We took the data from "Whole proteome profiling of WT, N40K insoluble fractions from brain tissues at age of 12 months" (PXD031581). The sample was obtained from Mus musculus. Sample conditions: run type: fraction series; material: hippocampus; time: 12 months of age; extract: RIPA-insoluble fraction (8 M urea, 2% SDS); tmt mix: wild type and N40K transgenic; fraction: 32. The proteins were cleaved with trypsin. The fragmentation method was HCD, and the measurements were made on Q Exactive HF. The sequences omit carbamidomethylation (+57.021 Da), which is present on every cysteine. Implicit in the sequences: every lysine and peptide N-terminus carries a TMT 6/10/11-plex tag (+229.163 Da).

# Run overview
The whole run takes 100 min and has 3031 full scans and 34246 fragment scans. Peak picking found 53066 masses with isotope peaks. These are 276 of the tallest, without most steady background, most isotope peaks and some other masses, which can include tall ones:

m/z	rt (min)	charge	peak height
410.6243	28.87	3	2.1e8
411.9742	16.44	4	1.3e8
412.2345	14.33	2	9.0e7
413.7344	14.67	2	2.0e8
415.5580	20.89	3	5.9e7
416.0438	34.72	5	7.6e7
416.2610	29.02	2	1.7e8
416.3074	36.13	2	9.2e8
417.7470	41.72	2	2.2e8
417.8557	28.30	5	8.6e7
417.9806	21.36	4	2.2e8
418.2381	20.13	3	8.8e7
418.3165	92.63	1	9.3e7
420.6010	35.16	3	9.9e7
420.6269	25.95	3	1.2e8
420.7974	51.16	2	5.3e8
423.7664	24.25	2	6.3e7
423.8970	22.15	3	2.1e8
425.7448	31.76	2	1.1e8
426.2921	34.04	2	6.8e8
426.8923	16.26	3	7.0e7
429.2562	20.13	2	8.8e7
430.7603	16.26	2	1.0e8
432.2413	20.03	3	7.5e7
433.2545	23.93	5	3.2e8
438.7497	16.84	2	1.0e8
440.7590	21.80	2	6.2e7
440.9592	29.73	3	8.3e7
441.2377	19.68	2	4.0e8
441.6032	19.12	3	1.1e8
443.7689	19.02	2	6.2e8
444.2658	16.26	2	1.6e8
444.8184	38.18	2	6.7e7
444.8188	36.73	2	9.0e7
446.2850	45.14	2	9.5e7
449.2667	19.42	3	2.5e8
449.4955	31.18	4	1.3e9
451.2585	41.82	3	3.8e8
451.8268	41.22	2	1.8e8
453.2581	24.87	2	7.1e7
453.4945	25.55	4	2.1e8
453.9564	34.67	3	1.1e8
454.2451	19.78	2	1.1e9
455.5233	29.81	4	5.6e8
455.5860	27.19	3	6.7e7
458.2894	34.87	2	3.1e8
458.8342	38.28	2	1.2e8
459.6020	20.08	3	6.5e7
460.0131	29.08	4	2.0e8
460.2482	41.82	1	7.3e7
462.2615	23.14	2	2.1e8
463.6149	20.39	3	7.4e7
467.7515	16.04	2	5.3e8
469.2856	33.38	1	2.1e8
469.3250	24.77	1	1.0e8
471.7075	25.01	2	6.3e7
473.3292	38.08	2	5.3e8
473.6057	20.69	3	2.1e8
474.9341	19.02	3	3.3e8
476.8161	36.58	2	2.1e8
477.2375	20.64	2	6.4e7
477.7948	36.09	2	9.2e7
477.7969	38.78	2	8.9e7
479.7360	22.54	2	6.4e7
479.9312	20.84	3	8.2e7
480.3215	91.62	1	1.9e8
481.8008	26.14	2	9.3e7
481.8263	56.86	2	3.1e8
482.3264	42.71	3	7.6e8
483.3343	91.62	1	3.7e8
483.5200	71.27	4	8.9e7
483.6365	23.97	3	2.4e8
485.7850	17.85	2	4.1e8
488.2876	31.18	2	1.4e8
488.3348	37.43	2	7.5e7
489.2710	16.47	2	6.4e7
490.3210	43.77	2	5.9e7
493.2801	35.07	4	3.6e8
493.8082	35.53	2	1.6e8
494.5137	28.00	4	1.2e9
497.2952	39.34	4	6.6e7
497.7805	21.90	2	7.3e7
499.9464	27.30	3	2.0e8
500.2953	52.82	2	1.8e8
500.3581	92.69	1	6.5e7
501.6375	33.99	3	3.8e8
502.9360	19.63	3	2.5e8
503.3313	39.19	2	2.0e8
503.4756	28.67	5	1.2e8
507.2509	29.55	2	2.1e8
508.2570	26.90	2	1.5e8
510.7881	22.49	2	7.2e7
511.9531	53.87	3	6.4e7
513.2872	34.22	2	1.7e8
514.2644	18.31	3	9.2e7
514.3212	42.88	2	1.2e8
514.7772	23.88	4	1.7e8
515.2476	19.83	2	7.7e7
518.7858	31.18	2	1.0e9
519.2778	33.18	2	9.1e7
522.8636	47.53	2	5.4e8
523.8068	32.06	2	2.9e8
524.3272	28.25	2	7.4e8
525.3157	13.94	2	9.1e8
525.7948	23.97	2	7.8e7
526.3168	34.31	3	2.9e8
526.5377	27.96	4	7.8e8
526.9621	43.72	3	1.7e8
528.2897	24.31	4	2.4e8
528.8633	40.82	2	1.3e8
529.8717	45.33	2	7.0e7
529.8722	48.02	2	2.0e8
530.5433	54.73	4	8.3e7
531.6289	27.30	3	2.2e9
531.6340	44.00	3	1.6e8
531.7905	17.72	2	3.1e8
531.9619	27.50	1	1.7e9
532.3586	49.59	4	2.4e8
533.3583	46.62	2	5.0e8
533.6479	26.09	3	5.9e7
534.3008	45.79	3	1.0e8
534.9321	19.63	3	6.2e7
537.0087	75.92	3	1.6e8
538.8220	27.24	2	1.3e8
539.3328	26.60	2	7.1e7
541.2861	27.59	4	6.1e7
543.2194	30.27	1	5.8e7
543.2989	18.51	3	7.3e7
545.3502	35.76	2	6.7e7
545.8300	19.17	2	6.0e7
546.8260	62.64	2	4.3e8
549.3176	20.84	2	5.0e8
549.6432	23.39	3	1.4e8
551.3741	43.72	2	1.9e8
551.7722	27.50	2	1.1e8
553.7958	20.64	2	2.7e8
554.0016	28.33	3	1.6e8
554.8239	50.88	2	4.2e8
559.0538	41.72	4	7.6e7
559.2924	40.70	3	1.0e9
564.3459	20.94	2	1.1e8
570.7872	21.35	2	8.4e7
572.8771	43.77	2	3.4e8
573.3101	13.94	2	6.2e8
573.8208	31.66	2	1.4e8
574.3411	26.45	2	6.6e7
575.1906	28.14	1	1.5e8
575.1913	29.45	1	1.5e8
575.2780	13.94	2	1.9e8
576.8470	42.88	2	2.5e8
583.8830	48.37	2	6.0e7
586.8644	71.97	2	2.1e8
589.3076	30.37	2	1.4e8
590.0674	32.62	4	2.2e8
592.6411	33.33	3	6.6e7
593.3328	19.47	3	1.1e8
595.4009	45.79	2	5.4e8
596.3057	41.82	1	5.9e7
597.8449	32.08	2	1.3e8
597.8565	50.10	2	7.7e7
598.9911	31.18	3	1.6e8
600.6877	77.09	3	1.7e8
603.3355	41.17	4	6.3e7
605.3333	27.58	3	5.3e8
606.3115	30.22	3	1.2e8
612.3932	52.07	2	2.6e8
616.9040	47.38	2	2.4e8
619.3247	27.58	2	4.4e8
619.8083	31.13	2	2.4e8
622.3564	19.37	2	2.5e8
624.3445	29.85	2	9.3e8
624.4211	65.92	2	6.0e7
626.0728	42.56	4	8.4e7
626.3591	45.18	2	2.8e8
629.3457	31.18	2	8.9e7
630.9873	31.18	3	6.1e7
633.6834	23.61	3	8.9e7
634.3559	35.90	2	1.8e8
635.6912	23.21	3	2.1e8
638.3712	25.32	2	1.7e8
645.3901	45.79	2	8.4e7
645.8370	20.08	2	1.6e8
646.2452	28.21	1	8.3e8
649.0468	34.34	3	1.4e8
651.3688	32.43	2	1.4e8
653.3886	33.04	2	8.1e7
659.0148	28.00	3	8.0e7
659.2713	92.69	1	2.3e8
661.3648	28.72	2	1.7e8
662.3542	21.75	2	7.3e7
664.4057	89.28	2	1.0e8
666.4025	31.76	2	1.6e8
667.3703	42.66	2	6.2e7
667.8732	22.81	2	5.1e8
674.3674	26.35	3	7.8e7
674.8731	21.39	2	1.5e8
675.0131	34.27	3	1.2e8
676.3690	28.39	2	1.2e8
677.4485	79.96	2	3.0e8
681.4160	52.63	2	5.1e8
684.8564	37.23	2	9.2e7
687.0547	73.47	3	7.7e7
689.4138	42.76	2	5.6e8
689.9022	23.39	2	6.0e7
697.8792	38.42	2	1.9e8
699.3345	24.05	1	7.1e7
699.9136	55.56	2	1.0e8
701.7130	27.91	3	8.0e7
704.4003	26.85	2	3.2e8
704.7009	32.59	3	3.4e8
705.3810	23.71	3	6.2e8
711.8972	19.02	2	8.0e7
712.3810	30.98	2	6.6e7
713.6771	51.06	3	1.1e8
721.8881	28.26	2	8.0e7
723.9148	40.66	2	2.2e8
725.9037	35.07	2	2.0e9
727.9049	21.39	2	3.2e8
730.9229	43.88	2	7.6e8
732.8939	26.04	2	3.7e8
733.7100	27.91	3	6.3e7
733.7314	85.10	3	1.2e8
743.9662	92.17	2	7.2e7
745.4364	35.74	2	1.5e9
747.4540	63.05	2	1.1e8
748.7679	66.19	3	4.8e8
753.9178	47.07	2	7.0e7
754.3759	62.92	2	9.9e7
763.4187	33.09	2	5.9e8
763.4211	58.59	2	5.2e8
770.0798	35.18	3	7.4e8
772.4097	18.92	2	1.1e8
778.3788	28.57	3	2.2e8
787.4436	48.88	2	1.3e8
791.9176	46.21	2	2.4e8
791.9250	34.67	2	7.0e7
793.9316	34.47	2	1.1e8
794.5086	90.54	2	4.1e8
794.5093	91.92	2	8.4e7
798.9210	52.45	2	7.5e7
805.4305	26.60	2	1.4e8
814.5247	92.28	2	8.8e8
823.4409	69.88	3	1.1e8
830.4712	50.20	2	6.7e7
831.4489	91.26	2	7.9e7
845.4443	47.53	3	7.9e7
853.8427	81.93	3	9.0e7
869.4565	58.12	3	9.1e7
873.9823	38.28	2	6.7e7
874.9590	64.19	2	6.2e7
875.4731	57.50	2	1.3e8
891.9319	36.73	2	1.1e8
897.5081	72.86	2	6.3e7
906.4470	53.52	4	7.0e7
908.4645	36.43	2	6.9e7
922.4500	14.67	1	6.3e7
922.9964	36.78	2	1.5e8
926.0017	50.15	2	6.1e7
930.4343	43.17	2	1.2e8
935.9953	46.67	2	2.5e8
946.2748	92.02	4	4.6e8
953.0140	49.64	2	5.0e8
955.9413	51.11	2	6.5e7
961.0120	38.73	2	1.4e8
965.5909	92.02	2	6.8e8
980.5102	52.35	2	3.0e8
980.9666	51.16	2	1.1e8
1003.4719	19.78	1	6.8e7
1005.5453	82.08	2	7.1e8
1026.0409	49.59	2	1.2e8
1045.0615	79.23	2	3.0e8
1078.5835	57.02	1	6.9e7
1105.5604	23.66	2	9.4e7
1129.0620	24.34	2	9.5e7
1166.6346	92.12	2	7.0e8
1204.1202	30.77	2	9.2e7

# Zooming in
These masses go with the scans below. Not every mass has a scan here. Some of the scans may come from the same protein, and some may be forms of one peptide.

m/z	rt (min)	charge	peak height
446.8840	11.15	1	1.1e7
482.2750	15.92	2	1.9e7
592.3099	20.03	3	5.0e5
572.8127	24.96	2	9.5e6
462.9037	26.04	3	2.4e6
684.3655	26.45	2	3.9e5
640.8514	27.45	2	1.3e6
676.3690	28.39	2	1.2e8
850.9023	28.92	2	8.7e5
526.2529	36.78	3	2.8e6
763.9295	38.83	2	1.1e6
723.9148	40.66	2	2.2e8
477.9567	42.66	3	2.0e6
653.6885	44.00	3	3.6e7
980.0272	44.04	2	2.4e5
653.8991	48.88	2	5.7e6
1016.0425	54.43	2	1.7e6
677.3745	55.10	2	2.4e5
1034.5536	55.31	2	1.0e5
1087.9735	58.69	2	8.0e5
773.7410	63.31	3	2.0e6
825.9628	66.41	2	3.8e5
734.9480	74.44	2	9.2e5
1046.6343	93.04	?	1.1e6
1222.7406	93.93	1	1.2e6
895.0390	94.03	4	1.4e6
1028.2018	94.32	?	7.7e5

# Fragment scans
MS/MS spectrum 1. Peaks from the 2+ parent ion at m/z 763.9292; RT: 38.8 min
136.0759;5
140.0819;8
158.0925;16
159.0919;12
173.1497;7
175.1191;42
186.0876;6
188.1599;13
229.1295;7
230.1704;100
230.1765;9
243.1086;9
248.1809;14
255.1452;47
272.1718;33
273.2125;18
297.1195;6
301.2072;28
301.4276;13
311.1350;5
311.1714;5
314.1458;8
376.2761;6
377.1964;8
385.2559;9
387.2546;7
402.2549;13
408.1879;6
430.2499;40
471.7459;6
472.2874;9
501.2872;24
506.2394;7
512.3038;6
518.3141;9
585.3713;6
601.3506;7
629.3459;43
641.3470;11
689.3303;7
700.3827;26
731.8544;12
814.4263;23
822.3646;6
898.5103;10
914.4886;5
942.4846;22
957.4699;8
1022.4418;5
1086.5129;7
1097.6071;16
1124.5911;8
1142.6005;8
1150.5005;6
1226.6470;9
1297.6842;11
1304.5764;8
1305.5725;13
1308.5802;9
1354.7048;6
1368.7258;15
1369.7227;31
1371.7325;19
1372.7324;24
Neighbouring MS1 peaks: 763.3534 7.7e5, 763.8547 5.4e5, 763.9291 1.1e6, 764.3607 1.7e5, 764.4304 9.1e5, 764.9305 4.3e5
Putative IDs:
  AEAQANQISLPR - 0.99
From: COMM domain-containing protein 9 (Commd9, Q8K2Q0)
Peak identities: 158.0925 [y1-NH3+] | 175.1191 [y1+] | 186.0876 [internal AN] | 230.1704 [tag ion] | 243.1086 [internal NQ] | 255.1452 [y2-NH3+] | 272.1718 [y2+] | 273.2125 [a1+] | 301.2072 [b1+] | 314.1458 [internal QAN] | 385.2559 [y3+] | 402.2549 [a2+] | 430.2499 [b2+] | 472.2874 [y4+] | 501.2872 [b3+] | 585.3713 [y5+] | 601.3506 [a4+] | 629.3459 [b4+] | 700.3827 [b5+] | 814.4263 [b6+] | 898.5103 [y8+] | 914.4886 [a7+] | 942.4846 [b7+] | 1097.6071 [y10+] | 1124.5911 [b9-H2O+] | 1142.6005 [b9+] | 1226.6470 [y11+]

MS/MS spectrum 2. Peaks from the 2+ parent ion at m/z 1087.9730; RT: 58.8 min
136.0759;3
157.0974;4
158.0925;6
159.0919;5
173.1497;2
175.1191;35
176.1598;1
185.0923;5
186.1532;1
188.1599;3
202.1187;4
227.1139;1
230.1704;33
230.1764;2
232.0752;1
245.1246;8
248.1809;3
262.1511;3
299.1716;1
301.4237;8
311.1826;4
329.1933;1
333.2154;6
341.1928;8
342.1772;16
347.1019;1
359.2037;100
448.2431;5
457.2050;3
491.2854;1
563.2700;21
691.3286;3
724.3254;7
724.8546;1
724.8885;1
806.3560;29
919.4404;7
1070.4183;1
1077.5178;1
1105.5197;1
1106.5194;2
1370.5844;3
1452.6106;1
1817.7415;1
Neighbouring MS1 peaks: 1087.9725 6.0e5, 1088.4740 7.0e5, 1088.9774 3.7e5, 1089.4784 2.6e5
Putative IDs:
  MSDQDLWCADSYDPSR - 0.99
From: Junctional cadherin 5-associated protein (Jcad, Q5DTX6)
Peak identities: 136.0759 [Y immonium] | 157.0974 [internal PS-CO] | 158.0925 [y1-NH3+] | 159.0919 [W immonium] | 175.1191 [y1+] | 185.0923 [internal PS] | 230.1704 [tag ion] | 232.0752 [internal CA] | 245.1246 [y2-NH3+] | 262.1511 [y2+] | 333.2154 [a1+] | 341.1928 [y3-H2O+] | 342.1772 [y3-NH3+] | 347.1019 [internal CAD] | 359.2037 [y3+] | 448.2431 [b2+] | 457.2050 [y4-NH3+] | 563.2700 [b3+] | 691.3286 [b4+] | 724.3254 [y6+] | 806.3560 [b5+] | 919.4404 [b6+] | 1070.4183 [y9+] | 1077.5178 [a7+] | 1105.5197 [b7+]

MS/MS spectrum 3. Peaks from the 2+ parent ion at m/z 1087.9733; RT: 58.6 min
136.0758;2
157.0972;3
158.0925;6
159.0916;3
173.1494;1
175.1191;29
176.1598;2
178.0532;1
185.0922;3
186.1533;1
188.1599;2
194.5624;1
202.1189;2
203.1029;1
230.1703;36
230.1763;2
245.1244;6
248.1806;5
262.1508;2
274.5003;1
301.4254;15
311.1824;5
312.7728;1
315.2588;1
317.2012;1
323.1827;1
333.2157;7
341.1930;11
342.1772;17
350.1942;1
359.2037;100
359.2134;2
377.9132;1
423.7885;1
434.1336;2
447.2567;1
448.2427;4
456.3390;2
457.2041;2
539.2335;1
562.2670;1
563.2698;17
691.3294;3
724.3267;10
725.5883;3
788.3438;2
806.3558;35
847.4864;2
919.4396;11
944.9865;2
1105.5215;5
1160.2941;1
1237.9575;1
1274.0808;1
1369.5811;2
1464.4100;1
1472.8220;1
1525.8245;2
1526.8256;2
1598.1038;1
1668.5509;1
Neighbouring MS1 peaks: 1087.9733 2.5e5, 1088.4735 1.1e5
Same precursor as scan 2 and at about the same time. Recurring here: scan 2's b4+, b5+, b6+, b7+, y1+, y2+, y3+ and y6+.
Putative IDs:
  MSDQDLWCADSYDPSR - 0.99
From: Junctional cadherin 5-associated protein (Jcad, Q5DTX6)
Peak identities: 136.0758 [Y immonium] | 157.0972 [internal PS-CO] | 158.0925 [y1-NH3+] | 159.0916 [W immonium] | 175.1191 [y1+] | 185.0922 [internal PS] | 230.1703 [tag ion] | 245.1244 [y2-NH3+] | 262.1508 [y2+] | 333.2157 [a1+] | 341.1930 [y3-H2O+] | 342.1772 [y3-NH3+] | 359.2037 [y3+] | 434.1336 [internal CADS] | 448.2427 [b2+] | 457.2041 [y4-NH3+] | 563.2698 [b3+] | 691.3294 [b4+] | 724.3267 [y6+] | 788.3438 [b5-H2O+] | 806.3558 [b5+] | 919.4396 [b6+] | 1105.5215 [b7+] | 1369.5811 [y11+]

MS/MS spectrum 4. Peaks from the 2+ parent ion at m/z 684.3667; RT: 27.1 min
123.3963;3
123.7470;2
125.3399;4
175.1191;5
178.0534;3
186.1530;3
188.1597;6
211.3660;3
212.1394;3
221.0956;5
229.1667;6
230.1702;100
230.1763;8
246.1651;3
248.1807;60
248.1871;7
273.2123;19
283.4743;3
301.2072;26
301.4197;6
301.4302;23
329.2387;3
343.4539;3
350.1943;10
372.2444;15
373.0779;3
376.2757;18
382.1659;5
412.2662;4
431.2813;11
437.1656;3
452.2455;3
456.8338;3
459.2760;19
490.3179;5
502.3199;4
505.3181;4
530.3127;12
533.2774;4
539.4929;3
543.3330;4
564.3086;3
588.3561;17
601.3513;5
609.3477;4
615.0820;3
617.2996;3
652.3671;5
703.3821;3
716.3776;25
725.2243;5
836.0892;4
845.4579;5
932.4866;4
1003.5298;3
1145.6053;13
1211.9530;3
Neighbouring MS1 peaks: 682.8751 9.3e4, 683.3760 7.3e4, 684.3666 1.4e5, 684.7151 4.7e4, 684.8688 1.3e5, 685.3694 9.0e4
Putative IDs:
  AASAADM(ox)EK - 0.99
From: Brain-enriched guanylate kinase-associated (Begain, F8WIG2)
Peak identities: 230.1702 [tag ion] | 273.2123 [a1+] | 301.2072 [b1+] | 372.2444 [b2+] | 376.2757 [y1+] | 431.2813 [a3+] | 459.2760 [b3+] | 502.3199 [a4+] | 505.3181 [y2+] | 530.3127 [b4+] | 588.3561 [y3-CH4SO+] | 601.3513 [b5+] | 652.3671 [precursor-CH4SO++] | 703.3821 [y4-CH4SO+] | 716.3776 [b6+] | 845.4579 [y6-CH4SO+] | 932.4866 [y7-CH4SO+] | 1003.5298 [y8-CH4SO+]

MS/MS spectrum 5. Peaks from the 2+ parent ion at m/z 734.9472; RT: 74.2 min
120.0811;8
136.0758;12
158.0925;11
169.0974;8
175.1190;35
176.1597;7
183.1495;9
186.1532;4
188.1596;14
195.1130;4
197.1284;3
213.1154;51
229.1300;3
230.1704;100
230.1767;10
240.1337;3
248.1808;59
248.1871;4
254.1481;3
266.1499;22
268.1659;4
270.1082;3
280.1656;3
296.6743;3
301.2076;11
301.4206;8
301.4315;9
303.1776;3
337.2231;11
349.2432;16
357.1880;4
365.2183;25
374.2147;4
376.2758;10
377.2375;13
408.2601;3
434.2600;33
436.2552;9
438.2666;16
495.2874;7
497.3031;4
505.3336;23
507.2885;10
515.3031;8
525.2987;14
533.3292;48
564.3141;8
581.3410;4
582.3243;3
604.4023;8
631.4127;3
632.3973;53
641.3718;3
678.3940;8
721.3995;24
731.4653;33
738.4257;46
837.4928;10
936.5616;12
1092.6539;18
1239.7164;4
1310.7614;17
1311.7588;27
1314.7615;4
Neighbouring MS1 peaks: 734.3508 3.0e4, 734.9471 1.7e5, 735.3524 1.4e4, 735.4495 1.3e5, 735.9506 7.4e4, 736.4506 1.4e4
Putative IDs:
  FGVVVPPAVAGAR - 0.99
From: Laforin (Epm2a, Q9WUA5)
Peak identities: 120.0811 [F immonium] | 158.0925 [y1-NH3+] | 169.0974 [internal PA] | 175.1190 [y1+] | 195.1130 [internal PP] | 197.1284 [internal VP] | 229.1300 [y2-NH3+] | 230.1704 [tag ion] | 266.1499 [internal PPA] | 268.1659 [internal PAV] | 303.1776 [y3+] | 349.2432 [a1+] | 357.1880 [y4-NH3+] | 365.2183 [internal VPPA] | 374.2147 [y4+] | 377.2375 [b1+] | 434.2600 [b2+] | 436.2552 [internal PPAVA] | 505.3336 [a3+] | 533.3292 [b3+] | 604.4023 [a4+] | 632.3973 [b4+] | 641.3718 [y7+] | 721.3995 [y8-NH3+] | 731.4653 [b5+] | 738.4257 [y8+] | 837.4928 [y9+] | 936.5616 [y10+] | 1092.6539 [y12+]

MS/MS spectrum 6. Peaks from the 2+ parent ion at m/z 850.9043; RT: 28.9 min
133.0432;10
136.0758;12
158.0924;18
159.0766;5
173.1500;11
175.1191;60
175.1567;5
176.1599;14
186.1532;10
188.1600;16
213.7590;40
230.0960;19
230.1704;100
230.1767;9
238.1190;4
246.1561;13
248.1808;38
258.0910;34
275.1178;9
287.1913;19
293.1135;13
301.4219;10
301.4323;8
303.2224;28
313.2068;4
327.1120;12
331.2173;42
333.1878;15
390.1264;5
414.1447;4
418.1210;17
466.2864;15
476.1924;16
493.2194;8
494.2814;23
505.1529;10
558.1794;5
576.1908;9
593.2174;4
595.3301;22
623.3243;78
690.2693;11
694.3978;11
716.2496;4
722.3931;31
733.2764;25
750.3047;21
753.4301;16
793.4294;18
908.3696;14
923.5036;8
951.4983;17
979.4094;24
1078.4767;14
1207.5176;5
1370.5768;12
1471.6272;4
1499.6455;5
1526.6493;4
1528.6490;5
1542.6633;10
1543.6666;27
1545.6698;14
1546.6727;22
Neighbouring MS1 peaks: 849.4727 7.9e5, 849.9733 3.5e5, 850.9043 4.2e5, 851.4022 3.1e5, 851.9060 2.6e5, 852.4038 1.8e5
Putative IDs:
  TYEVAGTPCCSAR - 0.99
From: Inward rectifier potassium channel 4 (Kcnj4, P52189)
Peak identities: 133.0432 [C(cam) immonium] | 136.0758 [Y immonium] | 158.0924 [y1-NH3+] | 159.0766 [internal GT] | 175.1191 [y1+] | 230.0960 [internal PC-CO] | 230.1704 [tag ion] | 246.1561 [y2+] | 258.0910 [internal PC] | 293.1135 [internal YE] | 303.2224 [a1+] | 331.2173 [b1+] | 333.1878 [y3+] | 418.1210 [internal PCC] | 466.2864 [a2+] | 476.1924 [y4-NH3+] | 493.2194 [y4+] | 494.2814 [b2+] | 505.1529 [internal PCCS] | 576.1908 [internal PCCSA] | 595.3301 [a3+] | 623.3243 [b3+] | 694.3978 [a4+] | 722.3931 [b4+] | 733.2764 [y6-NH3+] | 750.3047 [y6+] | 793.4294 [b5+] | 908.3696 [y8+] | 923.5036 [a7+] | 951.4983 [b7+] | 979.4094 [y9+] | 1078.4767 [y10+] | 1207.5176 [y11+] | 1370.5768 [y12+]

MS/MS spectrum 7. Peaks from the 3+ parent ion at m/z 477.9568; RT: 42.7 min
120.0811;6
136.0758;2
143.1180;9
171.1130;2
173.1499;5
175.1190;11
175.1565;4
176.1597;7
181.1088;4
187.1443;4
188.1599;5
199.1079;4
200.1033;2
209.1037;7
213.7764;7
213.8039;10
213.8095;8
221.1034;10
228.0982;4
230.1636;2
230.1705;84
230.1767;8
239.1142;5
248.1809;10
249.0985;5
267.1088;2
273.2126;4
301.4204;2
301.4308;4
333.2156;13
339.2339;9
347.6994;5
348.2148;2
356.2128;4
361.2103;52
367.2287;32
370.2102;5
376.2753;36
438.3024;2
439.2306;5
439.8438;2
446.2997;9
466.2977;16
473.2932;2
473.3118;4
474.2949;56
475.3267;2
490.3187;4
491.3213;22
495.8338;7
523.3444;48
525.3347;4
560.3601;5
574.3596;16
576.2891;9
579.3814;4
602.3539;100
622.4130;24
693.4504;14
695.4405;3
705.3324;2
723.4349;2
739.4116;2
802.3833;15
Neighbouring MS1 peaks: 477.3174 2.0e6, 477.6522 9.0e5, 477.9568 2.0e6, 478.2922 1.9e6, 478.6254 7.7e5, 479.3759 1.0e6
Putative IDs:
  MIQHAVFK - 0.99
From: Signal recognition particle subunit SRP54 (Srp54, P14576)
Peak identities: 120.0811 [F immonium] | 143.1180 [internal AV-CO] | 171.1130 [internal AV] | 181.1088 [internal HA-CO] | 209.1037 [internal HA] | 230.1705 [tag ion] | 333.2156 [a1+] | 361.2103 [b1+] | 370.2102 [b4++] | 376.2753 [y1+] | 446.2997 [a2+] | 474.2949 [b2+] | 523.3444 [y2+] | 574.3596 [a3+] | 602.3539 [b3+] | 622.4130 [y3+] | 693.4504 [y4+] | 739.4116 [b4+]
Likely co-fragmented peptide: HVLSGTLGIPEHTYR, charge 4, m/z 478.02; its peaks: 175.1190 [y1+] | 439.2306 [y3+] | 466.2977 [b2+] | 576.2891 [y4+] | 579.3814 [b3+] | 705.3324 [y5+] | 723.4349 [b5+] | 802.3833 [y6+]

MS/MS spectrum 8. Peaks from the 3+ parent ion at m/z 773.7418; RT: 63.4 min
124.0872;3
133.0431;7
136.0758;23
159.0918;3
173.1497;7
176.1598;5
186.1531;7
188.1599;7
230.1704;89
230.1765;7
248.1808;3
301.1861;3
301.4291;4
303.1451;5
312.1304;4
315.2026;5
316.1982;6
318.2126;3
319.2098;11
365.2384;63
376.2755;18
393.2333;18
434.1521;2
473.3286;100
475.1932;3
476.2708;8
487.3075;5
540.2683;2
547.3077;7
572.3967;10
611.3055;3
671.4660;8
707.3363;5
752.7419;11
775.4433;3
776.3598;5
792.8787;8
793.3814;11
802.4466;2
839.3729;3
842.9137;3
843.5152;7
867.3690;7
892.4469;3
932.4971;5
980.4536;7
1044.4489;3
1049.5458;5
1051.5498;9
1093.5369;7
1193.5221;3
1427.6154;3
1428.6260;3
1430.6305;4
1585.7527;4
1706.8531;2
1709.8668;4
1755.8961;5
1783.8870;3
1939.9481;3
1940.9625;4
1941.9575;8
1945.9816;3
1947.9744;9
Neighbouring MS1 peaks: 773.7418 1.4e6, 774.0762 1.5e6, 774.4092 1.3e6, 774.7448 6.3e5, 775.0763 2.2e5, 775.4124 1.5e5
Putative IDs:
  YM(ox)ACCLLYRGDVVPK - 0.99
From: Tubulin alpha-1A chain (Tuba1a, P68369) (or a close relative)
Peak identities: 133.0431 [C(cam) immonium] | 136.0758 [Y immonium] | 230.1704 [tag ion] | 365.2384 [a1+] | 376.2755 [y1+] | 393.2333 [b1+] | 434.1521 [internal CCL] | 473.3286 [y2+] | 476.2708 [b2-CH4SO+] | 540.2683 [b2+] | 547.3077 [b3-CH4SO+] | 572.3967 [y3+] | 611.3055 [b3+] | 671.4660 [y4+] | 707.3363 [b4-CH4SO+] | 843.5152 [y6+] | 867.3690 [b5-CH4SO+] | 980.4536 [b6-CH4SO+] | 1044.4489 [b6+] | 1093.5369 [b7-CH4SO+]

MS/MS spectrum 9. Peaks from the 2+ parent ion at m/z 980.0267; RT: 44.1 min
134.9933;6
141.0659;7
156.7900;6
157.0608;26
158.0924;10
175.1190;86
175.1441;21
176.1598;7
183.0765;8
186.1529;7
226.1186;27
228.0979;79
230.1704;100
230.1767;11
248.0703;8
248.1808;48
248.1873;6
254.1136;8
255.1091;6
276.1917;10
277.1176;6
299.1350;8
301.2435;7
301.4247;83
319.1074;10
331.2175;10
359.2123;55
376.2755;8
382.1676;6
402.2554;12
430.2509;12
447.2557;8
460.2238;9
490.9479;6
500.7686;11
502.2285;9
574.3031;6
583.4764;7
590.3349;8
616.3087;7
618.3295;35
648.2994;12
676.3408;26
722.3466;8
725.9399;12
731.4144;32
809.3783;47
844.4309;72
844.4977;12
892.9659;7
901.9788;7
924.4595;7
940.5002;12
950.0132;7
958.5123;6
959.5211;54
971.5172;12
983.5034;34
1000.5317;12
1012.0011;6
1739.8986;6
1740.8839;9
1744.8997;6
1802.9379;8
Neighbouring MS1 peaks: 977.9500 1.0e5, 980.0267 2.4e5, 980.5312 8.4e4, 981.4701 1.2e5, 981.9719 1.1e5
Putative IDs:
  EASTLIDRPAPQFER - 0.99
From: Band 4.1-like protein 2 (Epb41l2, O70318)
Peak identities: 158.0924 [y1-NH3+] | 175.1190 [y1+] | 226.1186 [internal PQ] | 230.1704 [tag ion] | 277.1176 [internal FE] | 331.2175 [a1+] | 359.2123 [b1+] | 402.2554 [a2+] | 430.2509 [b2+] | 500.7686 [y8++] | 502.2285 [internal PQFE] | 590.3349 [a4+] | 618.3295 [b4+] | 676.3408 [y5+] | 731.4144 [b5+] | 844.4309 [y7+] | 844.4977 [b6+] | 892.9659 [b14++] | 959.5211 [b7+] | 971.5172 [precursor-NH3++] | 983.5034 [y8-NH3+] | 1000.5317 [y8+]

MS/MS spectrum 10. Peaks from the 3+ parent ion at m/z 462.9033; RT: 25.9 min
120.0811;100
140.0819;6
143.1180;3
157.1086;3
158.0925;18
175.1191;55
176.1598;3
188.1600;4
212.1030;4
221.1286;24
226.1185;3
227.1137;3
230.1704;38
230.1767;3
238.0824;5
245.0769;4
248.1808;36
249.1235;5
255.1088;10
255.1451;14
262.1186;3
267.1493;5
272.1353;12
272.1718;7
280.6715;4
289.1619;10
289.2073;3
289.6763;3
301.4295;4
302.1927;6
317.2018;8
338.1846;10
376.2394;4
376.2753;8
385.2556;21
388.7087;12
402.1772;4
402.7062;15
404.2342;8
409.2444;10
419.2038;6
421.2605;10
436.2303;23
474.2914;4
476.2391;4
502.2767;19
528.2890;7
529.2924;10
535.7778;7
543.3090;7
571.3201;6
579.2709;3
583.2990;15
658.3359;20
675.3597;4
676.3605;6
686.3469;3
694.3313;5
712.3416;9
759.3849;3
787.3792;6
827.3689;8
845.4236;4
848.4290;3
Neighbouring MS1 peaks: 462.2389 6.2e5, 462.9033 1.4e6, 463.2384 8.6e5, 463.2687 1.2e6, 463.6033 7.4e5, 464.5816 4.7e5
Putative IDs:
  SSRDEFFNR - 0.99
From: Brain-enriched guanylate kinase-associated (Begain, F8WIG2)
Peak identities: 120.0811 [F immonium] | 157.1086 [y1-H2O+] | 158.0925 [y1-NH3+] | 175.1191 [y1+] | 230.1704 [tag ion] | 245.0769 [internal DE] | 262.1186 [internal FN] | 272.1353 [y2-NH3+] | 280.6715 [b3++] | 289.1619 [y2+] | 289.2073 [a1+] | 317.2018 [b1+] | 338.1846 [b4++] | 376.2394 [a2+] | 402.7062 [b5++] | 404.2342 [b2+] | 419.2038 [y3-NH3+] | 436.2303 [y3+] | 476.2391 [b6++] | 543.3090 [b3-NH3+] | 583.2990 [y4+] | 658.3359 [b4-NH3+] | 675.3597 [b4+] | 694.3313 [y5-H2O+] | 712.3416 [y5+] | 787.3792 [b5-NH3+] | 827.3689 [y6+]

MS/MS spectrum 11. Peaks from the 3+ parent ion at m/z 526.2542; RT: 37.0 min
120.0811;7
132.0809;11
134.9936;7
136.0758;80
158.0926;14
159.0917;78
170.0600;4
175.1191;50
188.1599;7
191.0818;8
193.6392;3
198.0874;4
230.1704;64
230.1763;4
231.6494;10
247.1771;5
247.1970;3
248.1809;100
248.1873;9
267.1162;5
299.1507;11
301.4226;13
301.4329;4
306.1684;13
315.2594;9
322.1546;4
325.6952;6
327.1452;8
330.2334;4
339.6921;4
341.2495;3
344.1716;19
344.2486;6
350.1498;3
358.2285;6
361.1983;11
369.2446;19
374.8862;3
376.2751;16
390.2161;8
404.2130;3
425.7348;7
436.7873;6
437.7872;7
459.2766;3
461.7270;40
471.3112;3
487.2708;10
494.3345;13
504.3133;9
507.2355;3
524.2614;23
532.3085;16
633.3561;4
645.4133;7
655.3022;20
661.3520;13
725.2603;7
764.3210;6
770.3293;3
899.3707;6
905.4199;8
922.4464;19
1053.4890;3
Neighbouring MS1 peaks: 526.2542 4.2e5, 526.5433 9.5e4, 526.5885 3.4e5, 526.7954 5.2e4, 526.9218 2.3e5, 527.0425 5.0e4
Putative IDs:
  RYEEDMYWR - 0.99
From: Zinc finger RNA-binding protein (Zfr, O88532)
Peak identities: 136.0758 [Y immonium] | 158.0926 [y1-NH3+] | 159.0917 [W immonium] | 175.1191 [y1+] | 193.6392 [b1++] | 230.1704 [tag ion] | 322.1546 [internal YW-CO] | 339.6921 [b3++] | 344.1716 [y2-NH3+] | 350.1498 [internal YW] | 361.1983 [y2+] | 404.2130 [b4++] | 461.7270 [b5++] | 507.2355 [y3-NH3+] | 524.2614 [y3+] | 532.3085 [b2-NH3+] | 655.3022 [y4+] | 661.3520 [b3-NH3+] | 770.3293 [y5+] | 899.3707 [y6+] | 905.4199 [b5-NH3+] | 922.4464 [b5+] | 1053.4890 [b6+]

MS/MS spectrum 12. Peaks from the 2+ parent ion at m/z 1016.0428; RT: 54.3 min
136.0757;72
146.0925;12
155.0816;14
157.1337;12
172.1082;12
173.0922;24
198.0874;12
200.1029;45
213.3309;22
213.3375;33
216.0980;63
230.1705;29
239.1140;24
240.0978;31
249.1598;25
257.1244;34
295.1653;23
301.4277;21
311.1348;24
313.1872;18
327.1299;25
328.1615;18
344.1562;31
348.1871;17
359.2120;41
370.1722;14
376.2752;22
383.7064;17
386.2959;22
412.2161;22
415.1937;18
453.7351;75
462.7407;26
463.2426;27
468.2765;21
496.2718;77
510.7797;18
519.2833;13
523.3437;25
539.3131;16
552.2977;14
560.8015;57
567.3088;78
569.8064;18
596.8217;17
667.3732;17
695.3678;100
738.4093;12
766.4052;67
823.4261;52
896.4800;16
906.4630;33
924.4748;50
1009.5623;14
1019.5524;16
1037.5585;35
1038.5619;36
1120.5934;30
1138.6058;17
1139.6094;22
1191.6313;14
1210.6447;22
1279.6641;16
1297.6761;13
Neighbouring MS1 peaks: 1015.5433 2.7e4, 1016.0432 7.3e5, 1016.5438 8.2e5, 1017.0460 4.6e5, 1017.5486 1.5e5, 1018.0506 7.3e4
Putative IDs:
  EHAQAGTLTASQQAIYL - 0.99
From: Brain-enriched guanylate kinase-associated (Begain, F8WIG2)
Peak identities: 136.0757 [Y immonium] | 155.0816 [internal TA-H2O] | 172.1082 [internal AQ-CO] | 173.0922 [internal TA] | 198.0874 [internal SQ-H2O] | 200.1029 [internal AQ] | 216.0980 [internal SQ] | 230.1705 [tag ion] | 257.1244 [internal QQ] | 295.1653 [y2+] | 313.1872 [internal QAI] | 328.1615 [internal QQA] | 344.1562 [internal SQQ] | 359.2120 [b1+] | 415.1937 [internal ASQQ] | 468.2765 [a2+] | 496.2718 [b2+] | 519.2833 [b8++] | 539.3131 [a3+] | 560.8015 [b9-H2O++] | 567.3088 [b3+] | 569.8064 [b9++] | 667.3732 [a4+] | 695.3678 [b4+] | 738.4093 [a5+] | 766.4052 [b5+] | 823.4261 [b6+] | 896.4800 [a7+] | 906.4630 [b7-H2O+] | 924.4748 [b7+] | 1009.5623 [a8+] | 1019.5524 [b8-H2O+] | 1037.5585 [b8+] | 1038.5619 [b8+ iso1] | 1120.5934 [b9-H2O+] | 1138.6058 [b9+] | 1139.6094 [b9+ iso1] | 1191.6313 [b10-H2O+]

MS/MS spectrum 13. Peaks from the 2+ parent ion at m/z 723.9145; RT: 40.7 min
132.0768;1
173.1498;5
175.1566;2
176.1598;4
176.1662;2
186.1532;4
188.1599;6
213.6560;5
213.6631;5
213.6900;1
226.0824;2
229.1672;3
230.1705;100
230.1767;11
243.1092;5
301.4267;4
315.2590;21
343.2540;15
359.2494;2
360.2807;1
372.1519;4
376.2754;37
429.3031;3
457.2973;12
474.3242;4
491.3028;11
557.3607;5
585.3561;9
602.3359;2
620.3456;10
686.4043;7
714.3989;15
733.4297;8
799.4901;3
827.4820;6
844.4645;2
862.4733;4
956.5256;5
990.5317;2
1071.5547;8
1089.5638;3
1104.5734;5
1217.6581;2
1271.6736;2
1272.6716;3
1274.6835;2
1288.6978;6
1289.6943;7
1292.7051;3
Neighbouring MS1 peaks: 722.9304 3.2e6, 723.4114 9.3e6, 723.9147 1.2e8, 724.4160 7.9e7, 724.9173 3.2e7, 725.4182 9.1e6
Putative IDs:
  INQELEDK - 0.99
From: Brain-enriched guanylate kinase-associated (Begain, F8WIG2)
Peak identities: 230.1705 [tag ion] | 243.1092 [internal NQ] | 315.2590 [a1+] | 343.2540 [b1+] | 359.2494 [y1-NH3+] | 372.1519 [internal NQE] | 376.2754 [y1+] | 429.3031 [a2+] | 457.2973 [b2+] | 491.3028 [y2+] | 557.3607 [a3+] | 585.3561 [b3+] | 602.3359 [y3-H2O+] | 620.3456 [y3+] | 686.4043 [a4+] | 714.3989 [b4+] | 733.4297 [y4+] | 799.4901 [a5+] | 827.4820 [b5+] | 844.4645 [y5-H2O+] | 862.4733 [y5+] | 956.5256 [b6+] | 990.5317 [y6+] | 1071.5547 [b7+] | 1104.5734 [y7+]

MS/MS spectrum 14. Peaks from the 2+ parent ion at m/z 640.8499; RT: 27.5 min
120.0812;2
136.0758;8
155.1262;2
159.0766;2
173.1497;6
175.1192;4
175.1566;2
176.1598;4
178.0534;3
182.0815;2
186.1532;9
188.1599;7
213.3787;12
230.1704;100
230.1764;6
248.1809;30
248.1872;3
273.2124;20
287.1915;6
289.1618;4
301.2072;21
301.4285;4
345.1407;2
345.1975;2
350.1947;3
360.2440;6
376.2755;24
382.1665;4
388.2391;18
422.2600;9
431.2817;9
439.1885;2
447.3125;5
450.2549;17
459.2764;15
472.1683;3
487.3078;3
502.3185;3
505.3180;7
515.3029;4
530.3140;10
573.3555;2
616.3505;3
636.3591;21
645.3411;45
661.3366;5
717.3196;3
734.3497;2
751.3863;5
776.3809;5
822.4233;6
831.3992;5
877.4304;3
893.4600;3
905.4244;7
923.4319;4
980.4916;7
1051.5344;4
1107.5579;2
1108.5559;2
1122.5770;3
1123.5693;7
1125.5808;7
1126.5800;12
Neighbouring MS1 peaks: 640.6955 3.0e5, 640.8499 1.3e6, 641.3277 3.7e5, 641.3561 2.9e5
Relative to scan 4, this peptide measures about 87.03 Da lighter. Recurring here: scan 4's b1+, y1+ and y2+.
Putative IDs:
  ASAADMEK - 0.99
From: Brain-enriched guanylate kinase-associated (Begain, F8WIG2)
Peak identities: 159.0766 [internal SA] | 230.1704 [tag ion] | 273.2124 [a1+] | 301.2072 [b1+] | 345.1407 [internal SAAD] | 360.2440 [a2+] | 376.2755 [y1+] | 388.2391 [b2+] | 431.2817 [a3+] | 459.2764 [b3+] | 487.3078 [y2-H2O+] | 502.3185 [a4+] | 505.3180 [y2+] | 530.3140 [b4+] | 636.3591 [y3+] | 645.3411 [b5+] | 751.3863 [y4+] | 776.3809 [b6+] | 822.4233 [y5+] | 877.4304 [a7+] | 893.4600 [y6+] | 905.4244 [b7+] | 980.4916 [y7+]

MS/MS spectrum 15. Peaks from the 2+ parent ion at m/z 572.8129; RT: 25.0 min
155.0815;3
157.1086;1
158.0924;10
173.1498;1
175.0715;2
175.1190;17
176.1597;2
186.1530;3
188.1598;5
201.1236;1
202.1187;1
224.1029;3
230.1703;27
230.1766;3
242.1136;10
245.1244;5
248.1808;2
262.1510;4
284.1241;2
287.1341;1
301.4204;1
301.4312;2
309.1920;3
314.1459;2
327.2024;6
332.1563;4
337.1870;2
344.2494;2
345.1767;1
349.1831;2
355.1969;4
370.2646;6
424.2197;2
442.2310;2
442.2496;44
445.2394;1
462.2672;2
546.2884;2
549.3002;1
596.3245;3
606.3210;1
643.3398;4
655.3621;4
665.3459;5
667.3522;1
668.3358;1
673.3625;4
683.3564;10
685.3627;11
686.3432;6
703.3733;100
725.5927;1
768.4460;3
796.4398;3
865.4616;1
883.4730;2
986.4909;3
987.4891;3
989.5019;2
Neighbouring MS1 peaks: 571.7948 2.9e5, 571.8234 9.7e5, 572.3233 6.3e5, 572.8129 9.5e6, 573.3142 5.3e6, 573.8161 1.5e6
Putative IDs:
  PDPGSLSSR - 0.99
From: Brain-enriched guanylate kinase-associated (Begain, F8WIG2)
Peak identities: 155.0815 [internal PG] | 157.1086 [y1-H2O+] | 158.0924 [y1-NH3+] | 175.0715 [internal SS] | 175.1190 [y1+] | 201.1236 [internal SL] | 224.1029 [internal PGS-H2O] | 230.1703 [tag ion] | 242.1136 [internal PGS] | 245.1244 [y2-NH3+] | 262.1510 [y2+] | 332.1563 [y3-NH3+] | 345.1767 [internal GSLS] | 349.1831 [y3+] | 355.1969 [internal PGSL] | 442.2310 [internal PGSLS] | 442.2496 [b2+] | 445.2394 [y4-NH3+] | 462.2672 [y4+] | 549.3002 [y5+] | 596.3245 [b4+] | 606.3210 [y6+] | 655.3621 [a5+] | 665.3459 [b5-H2O+] | 683.3564 [b5+] | 685.3627 [y7-H2O+] | 686.3432 [y7-NH3+] | 703.3733 [y7+] | 768.4460 [a6+] | 796.4398 [b6+] | 865.4616 [b7-H2O+] | 883.4730 [b7+]

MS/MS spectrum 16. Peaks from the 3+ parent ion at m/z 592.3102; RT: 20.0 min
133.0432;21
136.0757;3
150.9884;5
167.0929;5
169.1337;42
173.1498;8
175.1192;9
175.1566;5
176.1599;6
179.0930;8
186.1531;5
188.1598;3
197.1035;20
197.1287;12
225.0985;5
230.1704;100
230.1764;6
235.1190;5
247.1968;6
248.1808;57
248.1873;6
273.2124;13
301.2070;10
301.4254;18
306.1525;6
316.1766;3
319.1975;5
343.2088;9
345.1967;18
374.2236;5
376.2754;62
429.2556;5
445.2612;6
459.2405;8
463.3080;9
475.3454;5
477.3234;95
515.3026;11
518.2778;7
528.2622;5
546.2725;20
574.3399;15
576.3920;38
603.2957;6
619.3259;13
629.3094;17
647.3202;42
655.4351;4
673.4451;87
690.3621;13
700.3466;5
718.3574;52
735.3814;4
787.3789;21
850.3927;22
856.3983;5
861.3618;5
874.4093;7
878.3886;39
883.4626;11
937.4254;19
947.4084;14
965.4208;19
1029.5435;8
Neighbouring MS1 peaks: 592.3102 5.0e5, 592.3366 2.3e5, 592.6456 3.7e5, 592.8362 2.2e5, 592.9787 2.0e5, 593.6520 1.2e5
Putative IDs:
  DNSTACSHPVTK - 0.99
From: C3H1-type domain-containing protein (Zc3h7a, Q3UBH9)
Peak identities: 133.0432 [C(cam) immonium] | 169.1337 [internal PV-CO] | 197.1035 [internal SH-CO] | 197.1287 [internal PV] | 225.0985 [internal SH] | 230.1704 [tag ion] | 235.1190 [internal HP] | 345.1967 [b1+] | 376.2754 [y1+] | 459.2405 [b2+] | 477.3234 [y2+] | 518.2778 [a3+] | 528.2622 [b3-H2O+] | 546.2725 [b3+] | 576.3920 [y3+] | 619.3259 [a4+] | 629.3094 [b4-H2O+] | 647.3202 [b4+] | 655.4351 [y4-H2O+] | 673.4451 [y4+] | 690.3621 [a5+] | 700.3466 [b5-H2O+] | 718.3574 [b5+] | 850.3927 [a6+] | 861.3618 [b6-NH3+] | 878.3886 [b6+] | 937.4254 [a7+] | 947.4084 [b7-H2O+] | 965.4208 [b7+]

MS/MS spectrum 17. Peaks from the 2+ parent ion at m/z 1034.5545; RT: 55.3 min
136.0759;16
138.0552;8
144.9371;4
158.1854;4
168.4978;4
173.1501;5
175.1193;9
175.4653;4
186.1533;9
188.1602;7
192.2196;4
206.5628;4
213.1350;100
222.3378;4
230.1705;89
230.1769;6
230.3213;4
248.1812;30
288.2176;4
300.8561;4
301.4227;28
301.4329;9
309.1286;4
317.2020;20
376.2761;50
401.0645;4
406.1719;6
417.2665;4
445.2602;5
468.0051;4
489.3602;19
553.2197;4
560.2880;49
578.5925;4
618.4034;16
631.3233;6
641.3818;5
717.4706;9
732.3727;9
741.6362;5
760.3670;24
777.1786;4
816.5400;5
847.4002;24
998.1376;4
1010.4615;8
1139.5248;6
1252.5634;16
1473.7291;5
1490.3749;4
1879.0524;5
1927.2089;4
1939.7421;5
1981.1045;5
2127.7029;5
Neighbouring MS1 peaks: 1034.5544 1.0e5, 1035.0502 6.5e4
Putative IDs:
  SQDAESYQNVVELK - 0.99
From: Paternally-expressed gene 3 protein (Peg3, Q3URU2)
Peak identities: 136.0759 [Y immonium] | 230.1705 [tag ion] | 317.2020 [b1+] | 376.2761 [y1+] | 406.1719 [internal YQN] | 417.2665 [a2+] | 445.2602 [b2+] | 489.3602 [y2+] | 560.2880 [b3+] | 618.4034 [y3+] | 631.3233 [b4+] | 717.4706 [y4+] | 732.3727 [a5+] | 760.3670 [b5+] | 816.5400 [y5+] | 847.4002 [b6+] | 1010.4615 [b7+] | 1252.5634 [b9+]

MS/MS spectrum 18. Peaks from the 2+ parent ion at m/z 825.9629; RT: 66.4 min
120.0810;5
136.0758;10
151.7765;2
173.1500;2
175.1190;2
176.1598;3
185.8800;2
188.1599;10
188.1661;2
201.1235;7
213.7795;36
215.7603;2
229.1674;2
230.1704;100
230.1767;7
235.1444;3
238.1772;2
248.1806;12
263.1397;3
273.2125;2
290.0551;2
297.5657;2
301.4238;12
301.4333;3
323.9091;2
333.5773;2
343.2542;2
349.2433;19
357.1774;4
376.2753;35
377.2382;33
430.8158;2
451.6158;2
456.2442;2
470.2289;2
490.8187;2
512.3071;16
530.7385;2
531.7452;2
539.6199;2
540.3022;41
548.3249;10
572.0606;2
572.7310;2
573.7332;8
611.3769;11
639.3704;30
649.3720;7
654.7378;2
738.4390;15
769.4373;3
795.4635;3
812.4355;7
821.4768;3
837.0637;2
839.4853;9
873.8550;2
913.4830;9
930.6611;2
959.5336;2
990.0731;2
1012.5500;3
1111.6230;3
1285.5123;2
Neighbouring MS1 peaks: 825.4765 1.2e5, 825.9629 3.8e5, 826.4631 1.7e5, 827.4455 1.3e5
Putative IDs:
  FYVVTYTGDK - 0.99
From: Chromodomain-helicase-DNA-binding protein 5 (Chd5, A2A8L1)
Peak identities: 120.0810 [F immonium] | 136.0758 [Y immonium] | 201.1235 [internal VT] | 230.1704 [tag ion] | 235.1444 [internal YV-CO] | 263.1397 [internal YV] | 349.2433 [a1+] | 376.2753 [y1+] | 377.2382 [b1+] | 512.3071 [a2+] | 540.3022 [b2+] | 548.3249 [y3+] | 611.3769 [a3+] | 639.3704 [b3+] | 649.3720 [y4+] | 738.4390 [b4+] | 812.4355 [y5+] | 821.4768 [b5-H2O+] | 839.4853 [b5+] | 913.4830 [y6+] | 1012.5500 [y7+] | 1111.6230 [y8+]

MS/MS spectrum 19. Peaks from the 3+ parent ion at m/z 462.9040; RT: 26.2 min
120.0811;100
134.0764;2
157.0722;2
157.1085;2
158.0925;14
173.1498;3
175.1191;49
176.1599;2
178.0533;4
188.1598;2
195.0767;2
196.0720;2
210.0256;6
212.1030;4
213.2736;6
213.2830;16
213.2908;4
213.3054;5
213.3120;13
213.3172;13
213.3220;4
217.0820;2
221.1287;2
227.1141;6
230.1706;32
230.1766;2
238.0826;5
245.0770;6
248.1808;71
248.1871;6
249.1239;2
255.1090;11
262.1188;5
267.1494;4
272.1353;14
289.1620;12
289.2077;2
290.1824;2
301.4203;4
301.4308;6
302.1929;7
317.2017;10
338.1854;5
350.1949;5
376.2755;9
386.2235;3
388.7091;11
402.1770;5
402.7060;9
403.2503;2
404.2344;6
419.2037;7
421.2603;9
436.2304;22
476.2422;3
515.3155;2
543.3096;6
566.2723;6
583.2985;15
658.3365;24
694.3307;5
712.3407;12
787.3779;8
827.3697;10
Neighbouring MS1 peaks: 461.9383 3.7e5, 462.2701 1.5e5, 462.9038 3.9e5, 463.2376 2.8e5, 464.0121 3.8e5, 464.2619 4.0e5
The same precursor as scan 10 and at about the same time. The peaks in common include scan 10's b5++, b6++, y1+, y2+, y3+, y4+, y5+ and y6+.
Putative IDs:
  SSRDEFFNR - 0.99
From: Brain-enriched guanylate kinase-associated (Begain, F8WIG2)
Peak identities: 120.0811 [F immonium] | 157.1085 [y1-H2O+] | 158.0925 [y1-NH3+] | 175.1191 [y1+] | 217.0820 [internal DE-CO] | 230.1706 [tag ion] | 245.0770 [internal DE] | 262.1188 [internal FN] | 272.1353 [y2-NH3+] | 289.1620 [y2+] | 289.2077 [a1+] | 317.2017 [b1+] | 338.1854 [b4++] | 386.2235 [b2-H2O+] | 402.7060 [b5++] | 404.2344 [b2+] | 419.2037 [y3-NH3+] | 436.2304 [y3+] | 476.2422 [b6++] | 543.3096 [b3-NH3+] | 566.2723 [y4-NH3+] | 583.2985 [y4+] | 658.3365 [b4-NH3+] | 694.3307 [y5-H2O+] | 712.3407 [y5+] | 787.3779 [b5-NH3+] | 827.3697 [y6+]

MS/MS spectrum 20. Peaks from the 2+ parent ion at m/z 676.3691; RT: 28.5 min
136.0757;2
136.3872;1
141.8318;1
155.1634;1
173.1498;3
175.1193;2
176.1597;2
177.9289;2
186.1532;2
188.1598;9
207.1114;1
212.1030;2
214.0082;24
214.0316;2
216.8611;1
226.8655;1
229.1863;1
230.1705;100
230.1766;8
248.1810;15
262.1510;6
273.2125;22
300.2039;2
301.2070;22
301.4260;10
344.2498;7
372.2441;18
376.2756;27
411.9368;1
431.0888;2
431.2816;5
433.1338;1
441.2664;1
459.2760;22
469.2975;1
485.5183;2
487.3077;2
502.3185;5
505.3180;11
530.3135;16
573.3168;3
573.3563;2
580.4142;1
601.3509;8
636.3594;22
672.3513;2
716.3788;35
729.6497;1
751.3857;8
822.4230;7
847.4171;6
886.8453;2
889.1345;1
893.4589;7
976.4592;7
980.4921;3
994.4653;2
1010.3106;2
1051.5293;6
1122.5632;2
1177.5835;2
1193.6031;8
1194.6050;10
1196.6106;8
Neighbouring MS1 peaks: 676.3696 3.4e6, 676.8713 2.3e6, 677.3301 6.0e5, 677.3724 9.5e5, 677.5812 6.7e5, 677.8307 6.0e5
Relative to scan 4, the neutral mass is about 16.00 Da lighter. The peaks in common include scan 4's b1+, b2+, b3+, b4+, b5+, b6+, y1+ and y2+.
Putative IDs:
  AASAADMEK - 0.99
From: Brain-enriched guanylate kinase-associated (Begain, F8WIG2)
Peak identities: 230.1705 [tag ion] | 273.2125 [a1+] | 301.2070 [b1+] | 344.2498 [a2+] | 372.2441 [b2+] | 376.2756 [y1+] | 431.2816 [a3+] | 441.2664 [b3-H2O+] | 459.2760 [b3+] | 487.3077 [y2-H2O+] | 502.3185 [a4+] | 505.3180 [y2+] | 530.3135 [b4+] | 573.3563 [a5+] | 601.3509 [b5+] | 636.3594 [y3+] | 716.3788 [b6+] | 751.3857 [y4+] | 822.4230 [y5+] | 847.4171 [b7+] | 893.4589 [y6+] | 976.4592 [b8+] | 980.4921 [y7+] | 1051.5293 [y8+]

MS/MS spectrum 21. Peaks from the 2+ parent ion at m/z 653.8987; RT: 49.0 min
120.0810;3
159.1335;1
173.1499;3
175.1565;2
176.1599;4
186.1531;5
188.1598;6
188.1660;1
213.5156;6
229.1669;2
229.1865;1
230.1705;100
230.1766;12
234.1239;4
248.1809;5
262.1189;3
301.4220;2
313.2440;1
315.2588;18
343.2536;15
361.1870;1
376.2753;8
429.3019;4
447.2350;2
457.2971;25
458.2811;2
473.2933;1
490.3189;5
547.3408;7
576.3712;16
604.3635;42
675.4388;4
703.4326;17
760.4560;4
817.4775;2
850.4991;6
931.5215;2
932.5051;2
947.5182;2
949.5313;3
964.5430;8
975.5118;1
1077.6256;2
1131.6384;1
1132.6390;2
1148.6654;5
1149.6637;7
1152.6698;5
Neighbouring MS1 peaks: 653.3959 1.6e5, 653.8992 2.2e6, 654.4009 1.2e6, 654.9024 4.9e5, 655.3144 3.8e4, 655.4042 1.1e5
Putative IDs:
  INFVGGNK - 0.99
From: Zinc finger RNA-binding protein (Zfr, O88532)
Peak identities: 120.0810 [F immonium] | 230.1705 [tag ion] | 234.1239 [internal NF-CO] | 262.1189 [internal NF] | 315.2588 [a1+] | 343.2536 [b1+] | 361.1870 [internal NFV] | 376.2753 [y1+] | 429.3019 [a2+] | 457.2971 [b2+] | 473.2933 [y2-NH3+] | 490.3189 [y2+] | 547.3408 [y3+] | 576.3712 [a3+] | 604.3635 [b3+] | 675.4388 [a4+] | 703.4326 [b4+] | 760.4560 [b5+] | 817.4775 [b6+] | 850.4991 [y6+] | 931.5215 [b7+] | 947.5182 [y7-NH3+] | 964.5430 [y7+]

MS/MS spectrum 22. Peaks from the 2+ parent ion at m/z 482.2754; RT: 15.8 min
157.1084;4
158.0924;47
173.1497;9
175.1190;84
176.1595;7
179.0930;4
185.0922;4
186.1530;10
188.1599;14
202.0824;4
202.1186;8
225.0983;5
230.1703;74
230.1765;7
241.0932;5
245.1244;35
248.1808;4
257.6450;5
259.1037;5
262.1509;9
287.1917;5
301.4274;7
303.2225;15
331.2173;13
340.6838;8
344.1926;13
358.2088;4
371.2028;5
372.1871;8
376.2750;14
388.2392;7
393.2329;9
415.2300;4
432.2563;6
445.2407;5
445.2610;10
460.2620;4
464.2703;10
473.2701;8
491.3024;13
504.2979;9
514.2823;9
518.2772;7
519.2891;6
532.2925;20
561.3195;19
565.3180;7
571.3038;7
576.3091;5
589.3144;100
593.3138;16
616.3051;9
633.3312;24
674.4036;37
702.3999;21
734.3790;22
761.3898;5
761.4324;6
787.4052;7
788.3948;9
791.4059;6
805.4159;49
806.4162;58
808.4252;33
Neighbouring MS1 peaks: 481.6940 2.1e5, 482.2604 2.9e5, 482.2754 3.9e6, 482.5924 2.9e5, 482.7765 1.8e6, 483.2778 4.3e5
Putative IDs:
  TGGSGLSR - 0.99
From: Brain-enriched guanylate kinase-associated (Begain, F8WIG2)
Peak identities: 157.1084 [y1-H2O+] | 158.0924 [y1-NH3+] | 175.1190 [y1+] | 202.0824 [internal GGS] | 230.1703 [tag ion] | 245.1244 [y2-NH3+] | 259.1037 [internal GGSG] | 262.1509 [y2+] | 303.2225 [a1+] | 331.2173 [b1+] | 358.2088 [y3-NH3+] | 388.2392 [b2+] | 415.2300 [y4-NH3+] | 432.2563 [y4+] | 445.2610 [b3+] | 473.2701 [precursor-H2O++] | 504.2979 [a4+] | 514.2823 [b4-H2O+] | 519.2891 [y5+] | 532.2925 [b4+] | 561.3195 [a5+] | 571.3038 [b5-H2O+] | 576.3091 [y6+] | 589.3144 [b5+] | 616.3051 [y7-NH3+] | 633.3312 [y7+] | 674.4036 [a6+] | 702.3999 [b6+]

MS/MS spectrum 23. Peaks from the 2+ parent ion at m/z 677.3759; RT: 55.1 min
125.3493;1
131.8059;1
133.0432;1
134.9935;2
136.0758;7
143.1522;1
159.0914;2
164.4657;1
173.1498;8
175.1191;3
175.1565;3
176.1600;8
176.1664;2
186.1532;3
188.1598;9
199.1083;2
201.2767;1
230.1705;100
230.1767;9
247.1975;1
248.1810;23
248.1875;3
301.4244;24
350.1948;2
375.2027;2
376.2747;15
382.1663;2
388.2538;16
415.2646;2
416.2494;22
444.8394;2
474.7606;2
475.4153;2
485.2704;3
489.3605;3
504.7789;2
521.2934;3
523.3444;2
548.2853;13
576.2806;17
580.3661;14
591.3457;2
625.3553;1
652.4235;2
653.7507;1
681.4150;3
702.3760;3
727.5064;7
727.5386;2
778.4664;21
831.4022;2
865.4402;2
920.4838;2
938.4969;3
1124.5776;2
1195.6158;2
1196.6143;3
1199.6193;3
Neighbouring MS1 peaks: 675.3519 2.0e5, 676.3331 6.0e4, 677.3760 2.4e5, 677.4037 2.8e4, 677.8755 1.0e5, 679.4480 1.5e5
Putative IDs:
  WCPTGFK - 0.99
From: Tubulin alpha-1A chain (Tuba1a, P68369) (or a close relative)
Peak identities: 133.0432 [C(cam) immonium] | 159.0914 [W immonium] | 230.1705 [tag ion] | 376.2747 [y1+] | 388.2538 [a1+] | 416.2494 [b1+] | 523.3444 [y2+] | 548.2853 [a2+] | 576.2806 [b2+] | 580.3661 [y3+] | 681.4150 [y4+] | 778.4664 [y5+] | 831.4022 [b5+] | 920.4838 [y6-H2O+] | 938.4969 [y6+]

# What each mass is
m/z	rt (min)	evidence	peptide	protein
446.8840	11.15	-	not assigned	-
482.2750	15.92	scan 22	TGGSGLSR	Begain
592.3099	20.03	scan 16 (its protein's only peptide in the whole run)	DNSTACSHPVTK	Zc3h7a (rests on one peptide)
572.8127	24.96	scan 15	PDPGSLSSR	Begain
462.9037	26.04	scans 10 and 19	SSRDEFFNR	Begain
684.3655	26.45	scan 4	AASAADM(ox)EK	Begain
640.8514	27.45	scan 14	ASAADMEK	Begain
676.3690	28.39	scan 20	AASAADMEK	Begain
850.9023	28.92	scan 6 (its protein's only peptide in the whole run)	TYEVAGTPCCSAR	Kcnj4 (rests on one peptide)
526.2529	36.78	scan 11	RYEEDMYWR	Zfr
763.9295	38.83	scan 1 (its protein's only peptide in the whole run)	AEAQANQISLPR	Commd9 (rests on one peptide)
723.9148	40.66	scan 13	INQELEDK	Begain
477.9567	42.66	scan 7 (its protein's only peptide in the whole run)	MIQHAVFK	Srp54 (rests on one peptide)
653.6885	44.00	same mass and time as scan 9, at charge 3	EASTLIDRPAPQFER	Epb41l2
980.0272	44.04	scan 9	EASTLIDRPAPQFER	Epb41l2
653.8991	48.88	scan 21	INFVGGNK	Zfr
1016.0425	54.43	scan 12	EHAQAGTLTASQQAIYL	Begain
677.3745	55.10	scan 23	WCPTGFK	Tuba1a (or a close relative)
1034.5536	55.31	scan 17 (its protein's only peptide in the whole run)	SQDAESYQNVVELK	Peg3 (rests on one peptide)
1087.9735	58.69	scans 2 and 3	MSDQDLWCADSYDPSR	Jcad
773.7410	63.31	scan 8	YM(ox)ACCLLYRGDVVPK	Tuba1a (or a close relative)
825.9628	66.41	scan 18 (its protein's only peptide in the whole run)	FYVVTYTGDK	Chd5 (rests on one peptide)
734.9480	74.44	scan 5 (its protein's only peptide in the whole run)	FGVVVPPAVAGAR	Epm2a (rests on one peptide)
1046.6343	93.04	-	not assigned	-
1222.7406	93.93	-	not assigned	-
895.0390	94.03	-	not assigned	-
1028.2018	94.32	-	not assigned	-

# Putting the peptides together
- Scans 4, 10, 12, 13, 14, 15, 19, 20 and 22: 7 peptides of Brain-enriched guanylate kinase-associated (Begain, F8WIG2). These scans cover residues 14-22, 89-96, 209-217, 330-355 and 597-604 of its 619 residues.
- Scans 8 and 23: 2 peptides of Tubulin alpha-1A chain (Tuba1a, P68369). These scans cover residues 312-326 and 346-352 of its 451 residues. Each could also come from a close relative.
- Scans 11 and 21: 2 peptides of Zinc finger RNA-binding protein (Zfr, O88532). These scans cover residues 502-509 and 661-669 of its 1074 residues.